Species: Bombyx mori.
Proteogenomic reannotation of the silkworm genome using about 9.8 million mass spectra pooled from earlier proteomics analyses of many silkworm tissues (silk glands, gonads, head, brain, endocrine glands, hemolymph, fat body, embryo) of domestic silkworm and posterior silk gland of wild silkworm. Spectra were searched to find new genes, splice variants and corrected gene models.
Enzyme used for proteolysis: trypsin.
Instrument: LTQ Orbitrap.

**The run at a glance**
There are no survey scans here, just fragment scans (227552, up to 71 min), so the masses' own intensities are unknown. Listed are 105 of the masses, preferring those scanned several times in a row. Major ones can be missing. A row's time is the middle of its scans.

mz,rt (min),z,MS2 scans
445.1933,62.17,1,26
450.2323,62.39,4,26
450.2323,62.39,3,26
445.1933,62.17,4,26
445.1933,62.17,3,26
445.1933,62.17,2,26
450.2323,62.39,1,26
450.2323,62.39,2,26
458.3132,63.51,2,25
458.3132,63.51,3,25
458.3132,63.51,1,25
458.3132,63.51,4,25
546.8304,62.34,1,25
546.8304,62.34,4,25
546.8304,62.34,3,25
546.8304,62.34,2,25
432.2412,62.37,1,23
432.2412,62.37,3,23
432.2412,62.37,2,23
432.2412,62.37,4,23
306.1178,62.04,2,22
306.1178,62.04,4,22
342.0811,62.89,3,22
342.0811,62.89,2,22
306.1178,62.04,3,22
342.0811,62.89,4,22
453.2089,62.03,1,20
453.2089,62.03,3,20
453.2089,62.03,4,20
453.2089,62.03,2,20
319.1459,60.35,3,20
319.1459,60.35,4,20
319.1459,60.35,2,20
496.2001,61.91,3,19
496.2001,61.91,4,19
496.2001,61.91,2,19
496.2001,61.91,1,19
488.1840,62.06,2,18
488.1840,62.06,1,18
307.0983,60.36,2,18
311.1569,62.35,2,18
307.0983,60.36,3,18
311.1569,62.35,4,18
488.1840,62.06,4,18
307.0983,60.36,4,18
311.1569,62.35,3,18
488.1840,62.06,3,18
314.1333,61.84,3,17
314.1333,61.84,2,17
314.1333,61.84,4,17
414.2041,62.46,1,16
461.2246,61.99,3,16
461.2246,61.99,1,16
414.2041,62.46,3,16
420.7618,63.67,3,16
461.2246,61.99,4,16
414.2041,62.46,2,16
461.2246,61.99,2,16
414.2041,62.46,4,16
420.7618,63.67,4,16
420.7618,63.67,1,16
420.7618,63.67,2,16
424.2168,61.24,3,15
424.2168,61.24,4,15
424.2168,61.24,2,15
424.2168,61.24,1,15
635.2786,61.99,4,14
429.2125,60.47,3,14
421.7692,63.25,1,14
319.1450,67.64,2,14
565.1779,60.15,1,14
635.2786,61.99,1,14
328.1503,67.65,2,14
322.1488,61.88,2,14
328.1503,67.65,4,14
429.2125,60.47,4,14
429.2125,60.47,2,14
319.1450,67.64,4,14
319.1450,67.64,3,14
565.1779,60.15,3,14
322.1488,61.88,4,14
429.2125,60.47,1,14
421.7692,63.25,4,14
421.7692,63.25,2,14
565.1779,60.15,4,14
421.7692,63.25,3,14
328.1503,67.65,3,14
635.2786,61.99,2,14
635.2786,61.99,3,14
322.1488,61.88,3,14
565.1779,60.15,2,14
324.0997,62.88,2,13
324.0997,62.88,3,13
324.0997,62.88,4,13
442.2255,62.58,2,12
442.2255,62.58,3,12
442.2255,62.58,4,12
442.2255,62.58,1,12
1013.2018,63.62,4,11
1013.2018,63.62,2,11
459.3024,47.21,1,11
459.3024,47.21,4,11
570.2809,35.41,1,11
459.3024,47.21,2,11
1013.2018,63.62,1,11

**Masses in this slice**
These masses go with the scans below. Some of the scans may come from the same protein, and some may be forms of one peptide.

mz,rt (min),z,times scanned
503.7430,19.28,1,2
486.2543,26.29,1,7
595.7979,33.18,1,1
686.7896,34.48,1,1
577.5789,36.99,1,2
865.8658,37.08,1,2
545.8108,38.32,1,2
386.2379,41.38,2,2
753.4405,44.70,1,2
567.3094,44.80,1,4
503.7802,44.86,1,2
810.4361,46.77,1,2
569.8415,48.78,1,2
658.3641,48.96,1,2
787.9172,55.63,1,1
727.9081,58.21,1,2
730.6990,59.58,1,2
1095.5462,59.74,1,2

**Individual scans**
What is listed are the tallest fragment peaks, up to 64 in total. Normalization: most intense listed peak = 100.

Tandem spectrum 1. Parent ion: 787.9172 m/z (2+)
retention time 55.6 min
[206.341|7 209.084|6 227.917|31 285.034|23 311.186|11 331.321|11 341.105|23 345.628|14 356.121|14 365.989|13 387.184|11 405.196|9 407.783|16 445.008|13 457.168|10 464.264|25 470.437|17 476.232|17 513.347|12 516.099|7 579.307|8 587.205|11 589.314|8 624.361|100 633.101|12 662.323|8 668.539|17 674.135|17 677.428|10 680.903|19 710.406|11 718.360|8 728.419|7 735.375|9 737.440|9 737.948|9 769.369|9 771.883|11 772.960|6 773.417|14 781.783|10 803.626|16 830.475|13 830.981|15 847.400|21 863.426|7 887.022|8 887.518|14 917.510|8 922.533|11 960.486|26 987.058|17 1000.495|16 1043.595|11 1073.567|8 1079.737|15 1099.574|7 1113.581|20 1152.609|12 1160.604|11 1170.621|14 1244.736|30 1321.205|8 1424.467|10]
Proposed peptide: ELTASLLEQ[+0.9840]LAEEK (90%)
From: Eukaryotic initiation factor 5C (778502, A0FDQ2)
Labelled peaks: {"387.184": "y3-H2O", "405.196": "y3", "476.232": "y4", "589.314": "y5", "710.406": "b7-H2O", "718.360": "y6", "728.419": "b7", "847.400": "y7", "960.486": "y8", "1073.567": "y9", "1099.574": "b10", "1152.609": "b11-H2O", "1160.604": "y10", "1170.621": "b11"}

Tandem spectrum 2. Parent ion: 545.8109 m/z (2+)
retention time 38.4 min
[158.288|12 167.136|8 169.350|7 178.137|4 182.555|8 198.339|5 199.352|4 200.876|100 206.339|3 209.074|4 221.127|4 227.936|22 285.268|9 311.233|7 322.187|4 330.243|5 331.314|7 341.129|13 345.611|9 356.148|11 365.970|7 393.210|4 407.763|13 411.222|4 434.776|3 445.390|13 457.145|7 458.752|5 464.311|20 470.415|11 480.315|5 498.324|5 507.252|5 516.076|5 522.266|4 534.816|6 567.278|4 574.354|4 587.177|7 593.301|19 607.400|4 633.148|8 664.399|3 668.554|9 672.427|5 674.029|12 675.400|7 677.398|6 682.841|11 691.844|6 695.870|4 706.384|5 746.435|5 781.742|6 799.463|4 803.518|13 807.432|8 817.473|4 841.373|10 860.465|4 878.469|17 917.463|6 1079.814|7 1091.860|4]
Proposed peptide: VLATLAEAFR (90%)
From: TOG domain-containing protein (A0A8R2M1S6)
Labelled peaks: {"322.187": "y2", "480.315": "b5-H2O", "498.324": "b5", "522.266": "y4", "593.301": "y5", "706.384": "y6", "807.432": "y7", "860.465": "y8-H2O", "878.469": "y8"}

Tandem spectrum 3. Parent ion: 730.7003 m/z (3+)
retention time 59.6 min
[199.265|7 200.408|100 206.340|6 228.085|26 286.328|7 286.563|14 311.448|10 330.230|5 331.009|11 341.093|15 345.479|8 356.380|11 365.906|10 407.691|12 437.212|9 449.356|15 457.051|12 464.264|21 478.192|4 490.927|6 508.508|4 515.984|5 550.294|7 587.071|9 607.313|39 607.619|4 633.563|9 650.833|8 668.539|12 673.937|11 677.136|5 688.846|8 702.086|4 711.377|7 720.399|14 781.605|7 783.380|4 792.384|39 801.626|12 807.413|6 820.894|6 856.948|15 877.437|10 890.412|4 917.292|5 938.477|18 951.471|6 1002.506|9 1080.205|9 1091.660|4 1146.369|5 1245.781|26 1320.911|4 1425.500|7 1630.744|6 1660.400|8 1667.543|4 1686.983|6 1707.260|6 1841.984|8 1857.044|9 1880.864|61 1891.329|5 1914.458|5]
Proposed peptide: N[+0.9840]AGAYVEAIHTDGGLLGIFDR (90%)
From: Lipase (692513, Q8MY66)
Labelled peaks: {"437.212": "y3", "478.192": "b5", "550.294": "y4", "607.313": "y5", "650.833": "y12²⁺", "720.399": "y6", "783.380": "b16-H2O²⁺", "792.384": "b16²⁺", "807.413": "y15²⁺", "820.894": "b17²⁺", "856.948": "y16²⁺", "877.437": "b18²⁺", "890.412": "b9", "938.477": "y17²⁺", "1002.506": "y19²⁺"}

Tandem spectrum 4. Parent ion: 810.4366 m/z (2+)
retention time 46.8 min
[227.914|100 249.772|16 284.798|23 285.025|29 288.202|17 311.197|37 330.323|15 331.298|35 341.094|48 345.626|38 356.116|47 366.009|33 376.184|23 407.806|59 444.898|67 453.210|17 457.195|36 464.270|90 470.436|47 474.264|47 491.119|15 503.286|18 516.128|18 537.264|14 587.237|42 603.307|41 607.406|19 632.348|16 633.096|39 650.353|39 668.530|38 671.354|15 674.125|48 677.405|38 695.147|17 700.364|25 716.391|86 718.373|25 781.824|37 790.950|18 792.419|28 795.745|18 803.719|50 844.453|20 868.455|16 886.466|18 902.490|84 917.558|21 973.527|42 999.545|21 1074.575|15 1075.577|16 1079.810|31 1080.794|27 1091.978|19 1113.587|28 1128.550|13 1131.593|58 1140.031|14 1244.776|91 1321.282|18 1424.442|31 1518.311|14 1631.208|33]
Proposed peptide: FLDLGTASVLEGQ[+0.9840]LR (98%)
From: Eukaryotic translation initiation factor 3 subunit H (Q9GV27)
Labelled peaks: {"288.202": "y2", "376.184": "b3", "474.264": "y4", "603.307": "y5", "671.354": "y13-H2O²⁺", "700.364": "b7-H2O", "716.391": "y6", "718.373": "b7", "886.466": "b9-H2O", "902.490": "y8", "973.527": "y9", "999.545": "b10-H2O", "1074.575": "y10", "1075.577": "y10+i", "1113.587": "y11-H2O", "1131.593": "y11"}

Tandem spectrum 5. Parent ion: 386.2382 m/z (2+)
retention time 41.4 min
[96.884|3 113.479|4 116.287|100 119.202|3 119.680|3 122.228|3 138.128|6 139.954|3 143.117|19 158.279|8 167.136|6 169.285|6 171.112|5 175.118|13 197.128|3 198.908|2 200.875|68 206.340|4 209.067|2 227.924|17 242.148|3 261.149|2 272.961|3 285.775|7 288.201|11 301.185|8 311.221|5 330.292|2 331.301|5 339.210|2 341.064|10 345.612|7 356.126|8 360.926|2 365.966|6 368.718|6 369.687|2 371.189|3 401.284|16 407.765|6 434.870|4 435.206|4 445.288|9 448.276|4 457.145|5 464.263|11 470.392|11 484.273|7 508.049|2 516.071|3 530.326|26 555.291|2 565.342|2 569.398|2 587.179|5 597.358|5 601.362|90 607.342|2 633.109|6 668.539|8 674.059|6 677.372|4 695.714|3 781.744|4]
Proposed peptide: GLAELLR (65%)
From: Eukaryotic initiation factor 5C (778502, A0FDQ2), if the peptide is right
Labelled peaks: {"143.117": "a2", "171.112": "b2", "175.118": "y1", "242.148": "b3", "288.201": "y2", "301.185": "y5²⁺", "371.189": "b4", "401.284": "y3", "484.273": "b5", "530.326": "y4", "597.358": "b6", "601.362": "y5"}

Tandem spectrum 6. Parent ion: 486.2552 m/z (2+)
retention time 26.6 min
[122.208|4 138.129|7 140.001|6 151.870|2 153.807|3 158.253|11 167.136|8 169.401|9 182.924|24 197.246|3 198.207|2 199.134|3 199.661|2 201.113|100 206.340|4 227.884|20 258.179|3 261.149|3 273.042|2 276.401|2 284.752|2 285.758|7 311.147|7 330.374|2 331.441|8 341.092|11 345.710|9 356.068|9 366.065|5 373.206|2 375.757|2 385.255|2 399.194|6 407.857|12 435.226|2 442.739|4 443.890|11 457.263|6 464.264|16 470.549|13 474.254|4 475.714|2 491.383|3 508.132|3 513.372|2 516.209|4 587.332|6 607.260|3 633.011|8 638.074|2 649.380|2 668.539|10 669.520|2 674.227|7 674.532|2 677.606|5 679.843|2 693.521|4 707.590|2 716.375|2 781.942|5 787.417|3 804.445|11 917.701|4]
Proposed peptide: SPAEITPQ[+0.9840]K (80%)
From: Glutaredoxin 3 (101740651, A0A8R2QS10), if the peptide is right
Labelled peaks: {"373.206": "y3", "442.739": "y8²⁺", "474.254": "y4", "587.332": "y5", "716.375": "y6", "787.417": "y7"}

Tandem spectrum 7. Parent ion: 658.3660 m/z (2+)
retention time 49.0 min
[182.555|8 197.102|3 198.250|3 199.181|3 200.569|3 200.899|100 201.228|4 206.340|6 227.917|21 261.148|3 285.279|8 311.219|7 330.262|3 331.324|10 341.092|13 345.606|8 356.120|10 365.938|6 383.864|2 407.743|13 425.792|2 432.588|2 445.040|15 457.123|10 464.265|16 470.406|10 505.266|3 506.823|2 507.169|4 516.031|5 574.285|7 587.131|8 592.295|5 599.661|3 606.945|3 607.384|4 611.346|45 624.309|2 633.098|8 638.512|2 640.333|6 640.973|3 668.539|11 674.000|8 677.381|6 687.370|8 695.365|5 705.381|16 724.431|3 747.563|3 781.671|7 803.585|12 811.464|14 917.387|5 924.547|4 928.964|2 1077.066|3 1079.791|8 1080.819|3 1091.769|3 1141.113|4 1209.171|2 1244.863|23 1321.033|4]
Proposed peptide: YDIISLPPQ[+0.9840]IR (70%)
From: Ubiquinol-cytochrome c reductase core protein II (100127121, Q2F640), if the peptide is right
Labelled peaks: {"505.266": "b4", "574.285": "b5-H2O", "592.295": "b5", "611.346": "y5", "677.381": "a6", "687.370": "b6-H2O", "705.381": "b6", "724.431": "y6", "811.464": "y7", "924.547": "y8"}

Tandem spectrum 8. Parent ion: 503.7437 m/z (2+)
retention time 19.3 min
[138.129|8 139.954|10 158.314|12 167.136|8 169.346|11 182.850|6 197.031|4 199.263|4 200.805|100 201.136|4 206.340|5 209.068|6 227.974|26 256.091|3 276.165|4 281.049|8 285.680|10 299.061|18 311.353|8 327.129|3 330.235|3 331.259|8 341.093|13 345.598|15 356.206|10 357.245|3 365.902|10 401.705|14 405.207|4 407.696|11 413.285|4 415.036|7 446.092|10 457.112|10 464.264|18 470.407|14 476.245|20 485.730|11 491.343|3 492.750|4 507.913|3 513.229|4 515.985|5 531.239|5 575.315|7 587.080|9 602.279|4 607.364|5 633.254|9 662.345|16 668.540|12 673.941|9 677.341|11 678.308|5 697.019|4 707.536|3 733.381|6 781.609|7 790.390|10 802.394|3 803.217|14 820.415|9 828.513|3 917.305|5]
Proposed peptide: N[+0.9840]ASASVAETR (98%)
From: NADH:ubiquinone oxidoreductase intermediate-associated protein 30 domain-containing protein (101739791, A0A8R1WIW9)
Labelled peaks: {"256.091": "b3-H2O", "276.165": "y2", "327.129": "b4-H2O", "401.705": "y8-H2O²⁺", "405.207": "y3", "476.245": "y4", "513.229": "b6-H2O", "531.239": "b6", "575.315": "y5", "602.279": "b7", "662.345": "y6", "733.381": "y7", "820.415": "y8"}

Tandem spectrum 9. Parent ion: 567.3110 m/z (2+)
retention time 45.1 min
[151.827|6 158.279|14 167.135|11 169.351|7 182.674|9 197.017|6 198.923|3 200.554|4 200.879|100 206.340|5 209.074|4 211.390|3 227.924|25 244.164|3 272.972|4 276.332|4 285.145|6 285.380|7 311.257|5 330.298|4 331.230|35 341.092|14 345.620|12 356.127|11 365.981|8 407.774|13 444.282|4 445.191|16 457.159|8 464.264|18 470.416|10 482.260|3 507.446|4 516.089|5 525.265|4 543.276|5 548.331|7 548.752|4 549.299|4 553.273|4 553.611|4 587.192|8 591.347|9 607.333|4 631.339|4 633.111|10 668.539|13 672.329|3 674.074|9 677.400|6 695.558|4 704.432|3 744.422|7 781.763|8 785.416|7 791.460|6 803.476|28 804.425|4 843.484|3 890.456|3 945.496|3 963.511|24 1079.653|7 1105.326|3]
Proposed peptide: GLGN[+0.9840]SLFISPK (85%)
From: Ubiquinol-cytochrome c reductase core protein II (100127121, Q2F640)
Labelled peaks: {"244.164": "y2", "444.282": "y4", "482.260": "y9²⁺", "525.265": "b6-H2O", "543.276": "b6", "591.347": "y5", "672.329": "b7-H2O", "704.432": "y6", "785.416": "b8-H2O", "791.460": "y7", "890.456": "b9", "945.496": "y9-H2O", "963.511": "y9"}

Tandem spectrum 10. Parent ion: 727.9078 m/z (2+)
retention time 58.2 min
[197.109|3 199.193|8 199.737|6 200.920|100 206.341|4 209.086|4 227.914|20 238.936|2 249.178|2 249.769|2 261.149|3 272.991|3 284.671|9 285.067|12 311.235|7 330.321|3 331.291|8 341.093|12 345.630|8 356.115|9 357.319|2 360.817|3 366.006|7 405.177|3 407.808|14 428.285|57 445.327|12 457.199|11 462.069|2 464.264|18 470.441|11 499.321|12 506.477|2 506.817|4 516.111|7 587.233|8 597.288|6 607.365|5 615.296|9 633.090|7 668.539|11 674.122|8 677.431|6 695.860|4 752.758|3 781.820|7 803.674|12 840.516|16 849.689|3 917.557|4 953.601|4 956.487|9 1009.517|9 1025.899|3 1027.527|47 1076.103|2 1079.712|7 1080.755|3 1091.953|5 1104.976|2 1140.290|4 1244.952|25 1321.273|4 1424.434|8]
Proposed peptide: GDIDTIIN[+0.9840]LAPALK (60%)
From: Superoxide dismutase (Mn sod, Q65Y02), if the peptide is right
Labelled peaks: {"428.285": "y4", "499.321": "y5", "597.288": "b6-H2O", "615.296": "b6", "840.516": "y8", "953.601": "y9", "956.487": "b9", "1009.517": "b10-H2O", "1027.527": "b10"}

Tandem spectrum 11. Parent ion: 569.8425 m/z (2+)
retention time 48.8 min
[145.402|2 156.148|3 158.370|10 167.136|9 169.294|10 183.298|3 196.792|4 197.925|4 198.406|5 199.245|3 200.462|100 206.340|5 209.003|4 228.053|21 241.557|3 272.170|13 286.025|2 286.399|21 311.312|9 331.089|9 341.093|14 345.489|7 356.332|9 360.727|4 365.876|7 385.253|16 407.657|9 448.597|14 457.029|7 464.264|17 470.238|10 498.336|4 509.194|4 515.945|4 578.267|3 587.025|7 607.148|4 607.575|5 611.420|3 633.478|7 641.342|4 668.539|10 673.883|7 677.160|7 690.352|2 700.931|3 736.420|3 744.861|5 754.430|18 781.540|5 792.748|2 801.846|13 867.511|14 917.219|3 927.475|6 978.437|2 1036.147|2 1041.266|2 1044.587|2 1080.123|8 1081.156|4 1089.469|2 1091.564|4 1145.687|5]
Proposed peptide: AVLN[+0.9840]EILIPR (30%)
From: Glutaminyl-peptide cyclotransferase (A0A8R2GA92), if the peptide is right
Labelled peaks: {"272.170": "y2", "385.253": "y3", "498.336": "y4", "611.420": "y5", "641.342": "b6", "736.420": "b7-H2O", "754.430": "b7", "867.511": "b8"}

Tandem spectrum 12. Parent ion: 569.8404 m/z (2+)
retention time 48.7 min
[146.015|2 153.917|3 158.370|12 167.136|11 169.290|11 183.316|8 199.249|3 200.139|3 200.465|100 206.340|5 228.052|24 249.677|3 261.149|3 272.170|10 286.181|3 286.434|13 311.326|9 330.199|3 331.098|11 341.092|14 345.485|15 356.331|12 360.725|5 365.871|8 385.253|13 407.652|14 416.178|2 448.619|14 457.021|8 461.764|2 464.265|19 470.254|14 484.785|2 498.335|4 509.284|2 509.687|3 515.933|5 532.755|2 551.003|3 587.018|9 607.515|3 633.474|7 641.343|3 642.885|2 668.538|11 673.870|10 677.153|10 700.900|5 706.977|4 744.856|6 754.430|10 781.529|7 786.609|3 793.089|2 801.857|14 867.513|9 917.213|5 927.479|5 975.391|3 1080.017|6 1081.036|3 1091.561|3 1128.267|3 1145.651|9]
Proposed peptide: unassigned

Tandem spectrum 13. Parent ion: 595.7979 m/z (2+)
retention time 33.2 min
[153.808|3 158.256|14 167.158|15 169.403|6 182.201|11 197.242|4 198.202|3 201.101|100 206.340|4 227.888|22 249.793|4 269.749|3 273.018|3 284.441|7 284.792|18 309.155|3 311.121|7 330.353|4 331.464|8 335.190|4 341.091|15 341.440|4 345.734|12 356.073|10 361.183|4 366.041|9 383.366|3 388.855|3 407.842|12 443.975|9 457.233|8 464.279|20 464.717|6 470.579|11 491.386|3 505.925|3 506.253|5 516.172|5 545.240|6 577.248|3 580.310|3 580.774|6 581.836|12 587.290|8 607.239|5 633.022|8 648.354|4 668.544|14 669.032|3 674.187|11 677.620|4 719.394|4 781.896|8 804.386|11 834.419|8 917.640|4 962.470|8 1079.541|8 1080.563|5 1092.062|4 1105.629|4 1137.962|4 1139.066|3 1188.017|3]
Proposed peptide: IDGADAAQ[+0.9840]ISTK (80%)
From: Glutaredoxin 3 (101740651, A0A8R2QS10), if the peptide is right
Labelled peaks: {"335.190": "y3", "587.290": "parent-NH3²⁺", "648.354": "y6", "719.394": "y7", "834.419": "y8", "962.470": "y10"}

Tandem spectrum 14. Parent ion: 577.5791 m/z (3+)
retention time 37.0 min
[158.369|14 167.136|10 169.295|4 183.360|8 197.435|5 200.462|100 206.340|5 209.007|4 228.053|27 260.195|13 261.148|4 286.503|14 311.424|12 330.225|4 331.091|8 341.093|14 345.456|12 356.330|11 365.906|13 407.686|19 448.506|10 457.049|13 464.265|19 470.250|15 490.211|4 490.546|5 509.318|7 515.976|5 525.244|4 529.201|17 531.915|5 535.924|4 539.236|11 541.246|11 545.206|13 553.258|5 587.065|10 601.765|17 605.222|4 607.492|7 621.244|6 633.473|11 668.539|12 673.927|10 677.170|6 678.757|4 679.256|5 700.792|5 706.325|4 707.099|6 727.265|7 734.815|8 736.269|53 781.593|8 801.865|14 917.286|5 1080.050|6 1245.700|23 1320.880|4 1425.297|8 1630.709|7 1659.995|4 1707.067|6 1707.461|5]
Proposed peptide: N[+0.9840]FHEPHDFTDDDIK (70%)
From: Glutaminyl-peptide cyclotransferase (A0A8R2GA92), if the peptide is right
Labelled peaks: {"260.195": "y2", "490.211": "y12³⁺", "490.546": "y12³⁺+i", "529.201": "b4", "539.236": "y13³⁺", "601.765": "y10²⁺", "621.244": "b10²⁺", "678.757": "b11²⁺", "679.256": "b11²⁺+i", "706.325": "y6", "727.265": "b12-H2O²⁺", "734.815": "y12²⁺", "736.269": "b12²⁺"}

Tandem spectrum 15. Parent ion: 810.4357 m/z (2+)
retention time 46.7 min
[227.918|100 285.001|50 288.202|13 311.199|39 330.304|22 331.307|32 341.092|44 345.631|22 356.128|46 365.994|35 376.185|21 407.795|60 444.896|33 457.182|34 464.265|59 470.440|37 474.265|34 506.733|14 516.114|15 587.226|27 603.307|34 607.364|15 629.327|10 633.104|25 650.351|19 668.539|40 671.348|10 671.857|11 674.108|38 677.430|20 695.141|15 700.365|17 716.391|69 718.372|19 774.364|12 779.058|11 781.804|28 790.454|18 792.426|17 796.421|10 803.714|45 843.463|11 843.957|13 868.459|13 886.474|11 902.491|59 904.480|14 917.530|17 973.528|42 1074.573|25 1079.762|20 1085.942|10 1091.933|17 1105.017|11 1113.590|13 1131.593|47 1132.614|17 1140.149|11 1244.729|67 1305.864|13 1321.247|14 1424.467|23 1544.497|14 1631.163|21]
The same precursor as scan 4 and at about the same time. Shared peaks include scan 4's y2, y4, y5, y6, y8, y9, y10 and y11.
Proposed peptide: FLDLGTASVLEGQ[+0.9840]LR (98%)
From: Eukaryotic translation initiation factor 3 subunit H (Q9GV27)
Labelled peaks: {"288.202": "y2", "376.185": "b3", "474.265": "y4", "603.307": "y5", "629.327": "b6-H2O", "671.348": "y13-H2O²⁺", "700.365": "b7-H2O", "716.391": "y6", "718.372": "b7", "902.491": "y8", "904.480": "b9", "973.528": "y9", "1074.573": "y10", "1113.590": "y11-H2O", "1131.593": "y11"}

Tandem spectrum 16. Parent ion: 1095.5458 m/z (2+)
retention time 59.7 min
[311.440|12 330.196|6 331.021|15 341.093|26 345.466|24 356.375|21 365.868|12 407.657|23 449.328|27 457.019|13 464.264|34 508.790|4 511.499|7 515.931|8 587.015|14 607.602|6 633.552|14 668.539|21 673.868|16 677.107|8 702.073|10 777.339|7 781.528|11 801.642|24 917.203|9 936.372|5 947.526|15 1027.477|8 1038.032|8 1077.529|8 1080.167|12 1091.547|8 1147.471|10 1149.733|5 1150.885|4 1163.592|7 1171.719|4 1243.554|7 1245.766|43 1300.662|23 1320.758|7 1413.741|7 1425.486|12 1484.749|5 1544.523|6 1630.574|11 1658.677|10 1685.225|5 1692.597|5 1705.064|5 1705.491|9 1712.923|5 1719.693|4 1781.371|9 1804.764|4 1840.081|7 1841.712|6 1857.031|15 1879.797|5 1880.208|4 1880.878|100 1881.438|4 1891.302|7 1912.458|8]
Proposed peptide: N[+0.9840]AGAYVEAIHTDGGLLGIFDR (85%)
From: Lipase (692513, Q8MY66)
Labelled peaks: {"777.339": "b8", "947.526": "y9", "1027.477": "b10", "1038.032": "y20²⁺", "1163.592": "y11", "1243.554": "b12", "1300.662": "y12", "1413.741": "y13"}

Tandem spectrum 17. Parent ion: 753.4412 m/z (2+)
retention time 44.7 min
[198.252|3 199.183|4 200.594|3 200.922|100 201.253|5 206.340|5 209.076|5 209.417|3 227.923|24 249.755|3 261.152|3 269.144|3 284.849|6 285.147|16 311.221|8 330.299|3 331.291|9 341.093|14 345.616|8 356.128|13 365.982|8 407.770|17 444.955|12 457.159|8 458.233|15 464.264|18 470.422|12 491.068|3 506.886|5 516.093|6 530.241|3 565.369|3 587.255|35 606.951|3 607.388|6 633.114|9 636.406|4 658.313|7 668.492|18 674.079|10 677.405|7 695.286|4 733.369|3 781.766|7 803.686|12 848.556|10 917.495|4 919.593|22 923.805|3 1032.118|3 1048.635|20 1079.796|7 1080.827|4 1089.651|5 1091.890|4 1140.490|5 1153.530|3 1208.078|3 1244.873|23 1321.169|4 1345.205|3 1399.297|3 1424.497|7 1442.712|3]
Proposed peptide: AVPLLAAIVAEPDAR (85%)
From: TOG domain-containing protein (A0A8R2M1S6)
Labelled peaks: {"458.233": "y4", "565.369": "b6", "636.406": "b7", "658.313": "y6", "848.556": "b9", "919.593": "b10", "1048.635": "b11"}

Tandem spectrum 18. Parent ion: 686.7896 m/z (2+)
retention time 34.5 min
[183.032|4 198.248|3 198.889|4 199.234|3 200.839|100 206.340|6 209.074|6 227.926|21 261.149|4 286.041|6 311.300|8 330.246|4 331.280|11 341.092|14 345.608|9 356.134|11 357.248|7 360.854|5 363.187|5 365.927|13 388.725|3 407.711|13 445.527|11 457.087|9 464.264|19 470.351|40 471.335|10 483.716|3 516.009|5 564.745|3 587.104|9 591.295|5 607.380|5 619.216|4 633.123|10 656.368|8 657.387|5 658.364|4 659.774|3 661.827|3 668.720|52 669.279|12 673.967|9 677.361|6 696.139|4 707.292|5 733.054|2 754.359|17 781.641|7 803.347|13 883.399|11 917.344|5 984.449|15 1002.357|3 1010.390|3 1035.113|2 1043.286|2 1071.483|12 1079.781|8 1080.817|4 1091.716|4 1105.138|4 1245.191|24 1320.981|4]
Proposed peptide: N[+0.9840]N[+0.9840]ASTEYDLSEK (80%)
From: Ribosomal protein L3 (RpL3, Q5UAT8), if the peptide is right
Labelled peaks: {"363.187": "y3", "483.716": "y8-H2O²⁺", "591.295": "y5", "619.216": "b6", "754.359": "y6", "883.399": "y7", "984.449": "y8", "1010.390": "b9", "1071.483": "y9"}

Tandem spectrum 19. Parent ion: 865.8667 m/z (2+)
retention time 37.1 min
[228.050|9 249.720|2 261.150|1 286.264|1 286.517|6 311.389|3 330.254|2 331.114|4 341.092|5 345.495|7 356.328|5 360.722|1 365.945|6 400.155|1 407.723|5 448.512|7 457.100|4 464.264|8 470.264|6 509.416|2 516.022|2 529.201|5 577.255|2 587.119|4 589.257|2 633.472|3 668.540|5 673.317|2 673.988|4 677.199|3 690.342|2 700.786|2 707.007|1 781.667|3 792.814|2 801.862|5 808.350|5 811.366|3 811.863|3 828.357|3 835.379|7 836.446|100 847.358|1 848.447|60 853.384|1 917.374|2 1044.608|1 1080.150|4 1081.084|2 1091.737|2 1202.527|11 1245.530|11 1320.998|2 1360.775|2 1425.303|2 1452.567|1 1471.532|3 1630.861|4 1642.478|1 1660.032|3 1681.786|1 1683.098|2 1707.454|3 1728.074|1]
Proposed peptide: N[+0.9840]FHEPHDFTDDDIK (45%)
From: Glutaminyl-peptide cyclotransferase (A0A8R2GA92), if the peptide is right
Labelled peaks: {"400.155": "b3", "529.201": "b4", "792.814": "b13²⁺", "808.350": "y13²⁺", "835.379": "y7-H2O", "853.384": "y7", "1202.527": "y10", "1471.532": "b12"}

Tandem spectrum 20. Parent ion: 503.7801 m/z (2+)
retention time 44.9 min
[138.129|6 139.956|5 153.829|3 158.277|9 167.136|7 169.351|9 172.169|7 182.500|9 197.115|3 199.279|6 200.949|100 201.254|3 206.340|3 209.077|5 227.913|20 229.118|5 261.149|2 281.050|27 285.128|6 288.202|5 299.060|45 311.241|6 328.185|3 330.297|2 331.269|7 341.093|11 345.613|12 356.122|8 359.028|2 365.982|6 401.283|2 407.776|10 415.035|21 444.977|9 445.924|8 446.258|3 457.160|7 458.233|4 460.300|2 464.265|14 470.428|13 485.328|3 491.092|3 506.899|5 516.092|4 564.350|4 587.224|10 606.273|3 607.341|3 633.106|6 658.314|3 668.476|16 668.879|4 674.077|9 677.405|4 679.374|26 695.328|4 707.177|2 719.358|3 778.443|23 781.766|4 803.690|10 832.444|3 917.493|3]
Proposed peptide: N[+0.9840]LVDYLIR (85%)
From: UDP-galactose 4-epimerase (692916, Q2F5U7)
Labelled peaks: {"229.118": "b2", "288.202": "y2", "328.185": "b3", "401.283": "y3", "564.350": "y4", "606.273": "b5", "679.374": "y5", "719.358": "b6", "778.443": "y6", "832.444": "b7"}

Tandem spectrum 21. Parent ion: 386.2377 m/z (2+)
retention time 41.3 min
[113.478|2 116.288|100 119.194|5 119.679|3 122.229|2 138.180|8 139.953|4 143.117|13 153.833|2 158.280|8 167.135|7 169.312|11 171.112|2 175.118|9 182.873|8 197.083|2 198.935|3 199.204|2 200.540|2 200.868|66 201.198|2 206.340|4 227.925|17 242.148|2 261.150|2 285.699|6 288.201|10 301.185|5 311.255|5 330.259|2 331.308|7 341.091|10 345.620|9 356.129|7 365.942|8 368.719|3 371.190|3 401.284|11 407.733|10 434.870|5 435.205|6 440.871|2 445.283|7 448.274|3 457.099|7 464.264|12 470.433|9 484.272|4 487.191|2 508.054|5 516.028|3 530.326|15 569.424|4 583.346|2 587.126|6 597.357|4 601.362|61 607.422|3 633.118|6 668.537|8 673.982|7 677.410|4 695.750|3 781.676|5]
Proposed peptide: GLAELLR (95%)
From: Eukaryotic initiation factor 5C (778502, A0FDQ2)
Labelled peaks: {"143.117": "a2", "171.112": "b2", "175.118": "y1", "242.148": "b3", "288.201": "y2", "301.185": "y5²⁺", "371.190": "b4", "401.284": "y3", "484.272": "b5", "530.326": "y4", "597.357": "b6", "601.362": "y5"}

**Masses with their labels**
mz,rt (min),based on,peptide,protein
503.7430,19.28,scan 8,N[+0.9840]ASASVAETR,NADH:ubiquinone oxidoreductase intermediate-associated protein 30 domain-containing protein (A0A8R1WIW9)
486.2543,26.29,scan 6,SPAEITPQ[+0.9840]K (uncertain),"Glutaredoxin 3 (A0A8R2QS10), if the peptide is right"
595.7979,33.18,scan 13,IDGADAAQ[+0.9840]ISTK (uncertain),"Glutaredoxin 3 (A0A8R2QS10), if the peptide is right"
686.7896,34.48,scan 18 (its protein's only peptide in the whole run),N[+0.9840]N[+0.9840]ASTEYDLSEK (uncertain),"RpL3, if the peptide is right (rests on one peptide)"
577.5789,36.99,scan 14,N[+0.9840]FHEPHDFTDDDIK (uncertain),"Glutaminyl-peptide cyclotransferase (A0A8R2GA92), if the peptide is right"
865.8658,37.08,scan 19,N[+0.9840]FHEPHDFTDDDIK (only a guess),"Glutaminyl-peptide cyclotransferase (A0A8R2GA92), if the peptide is right"
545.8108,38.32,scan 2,VLATLAEAFR,TOG domain-containing protein (A0A8R2M1S6)
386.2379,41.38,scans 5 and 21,GLAELLR,Eukaryotic initiation factor 5C (A0FDQ2)
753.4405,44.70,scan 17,AVPLLAAIVAEPDAR,TOG domain-containing protein (A0A8R2M1S6)
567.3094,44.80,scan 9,GLGN[+0.9840]SLFISPK,Ubiquinol-cytochrome c reductase core protein II (Q2F640)
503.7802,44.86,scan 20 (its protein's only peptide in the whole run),N[+0.9840]LVDYLIR,UDP-galactose 4-epimerase (Q2F5U7) (rests on one peptide)
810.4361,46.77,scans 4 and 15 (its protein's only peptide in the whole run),FLDLGTASVLEGQ[+0.9840]LR,Eukaryotic translation initiation factor 3 subunit H (Q9GV27) (rests on one peptide)
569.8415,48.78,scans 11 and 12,AVLN[+0.9840]EILIPR (only a guess),"Glutaminyl-peptide cyclotransferase (A0A8R2GA92), if the peptide is right"
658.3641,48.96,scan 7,YDIISLPPQ[+0.9840]IR (uncertain),"Ubiquinol-cytochrome c reductase core protein II (Q2F640), if the peptide is right"
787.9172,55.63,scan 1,ELTASLLEQ[+0.9840]LAEEK,Eukaryotic initiation factor 5C (A0FDQ2)
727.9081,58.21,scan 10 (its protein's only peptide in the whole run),GDIDTIIN[+0.9840]LAPALK (uncertain),"Mn sod, if the peptide is right (rests on one peptide)"
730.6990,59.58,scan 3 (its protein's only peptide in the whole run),N[+0.9840]AGAYVEAIHTDGGLLGIFDR,Lipase (Q8MY66) (rests on one peptide)
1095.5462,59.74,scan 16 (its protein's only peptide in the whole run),N[+0.9840]AGAYVEAIHTDGGLLGIFDR,Lipase (Q8MY66) (rests on one peptide)

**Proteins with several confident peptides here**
- Scans 1 and 21: 2 peptides of Eukaryotic initiation factor 5C (778502, A0FDQ2). These scans cover residues 238-244 and 257-270 of its 419 residues. Scan 5 may belong here too.
- Scans 2 and 17: 2 peptides of TOG domain-containing protein (A0A8R2M1S6). These scans cover residues 947-961 and 1036-1045 of its 1094 residues.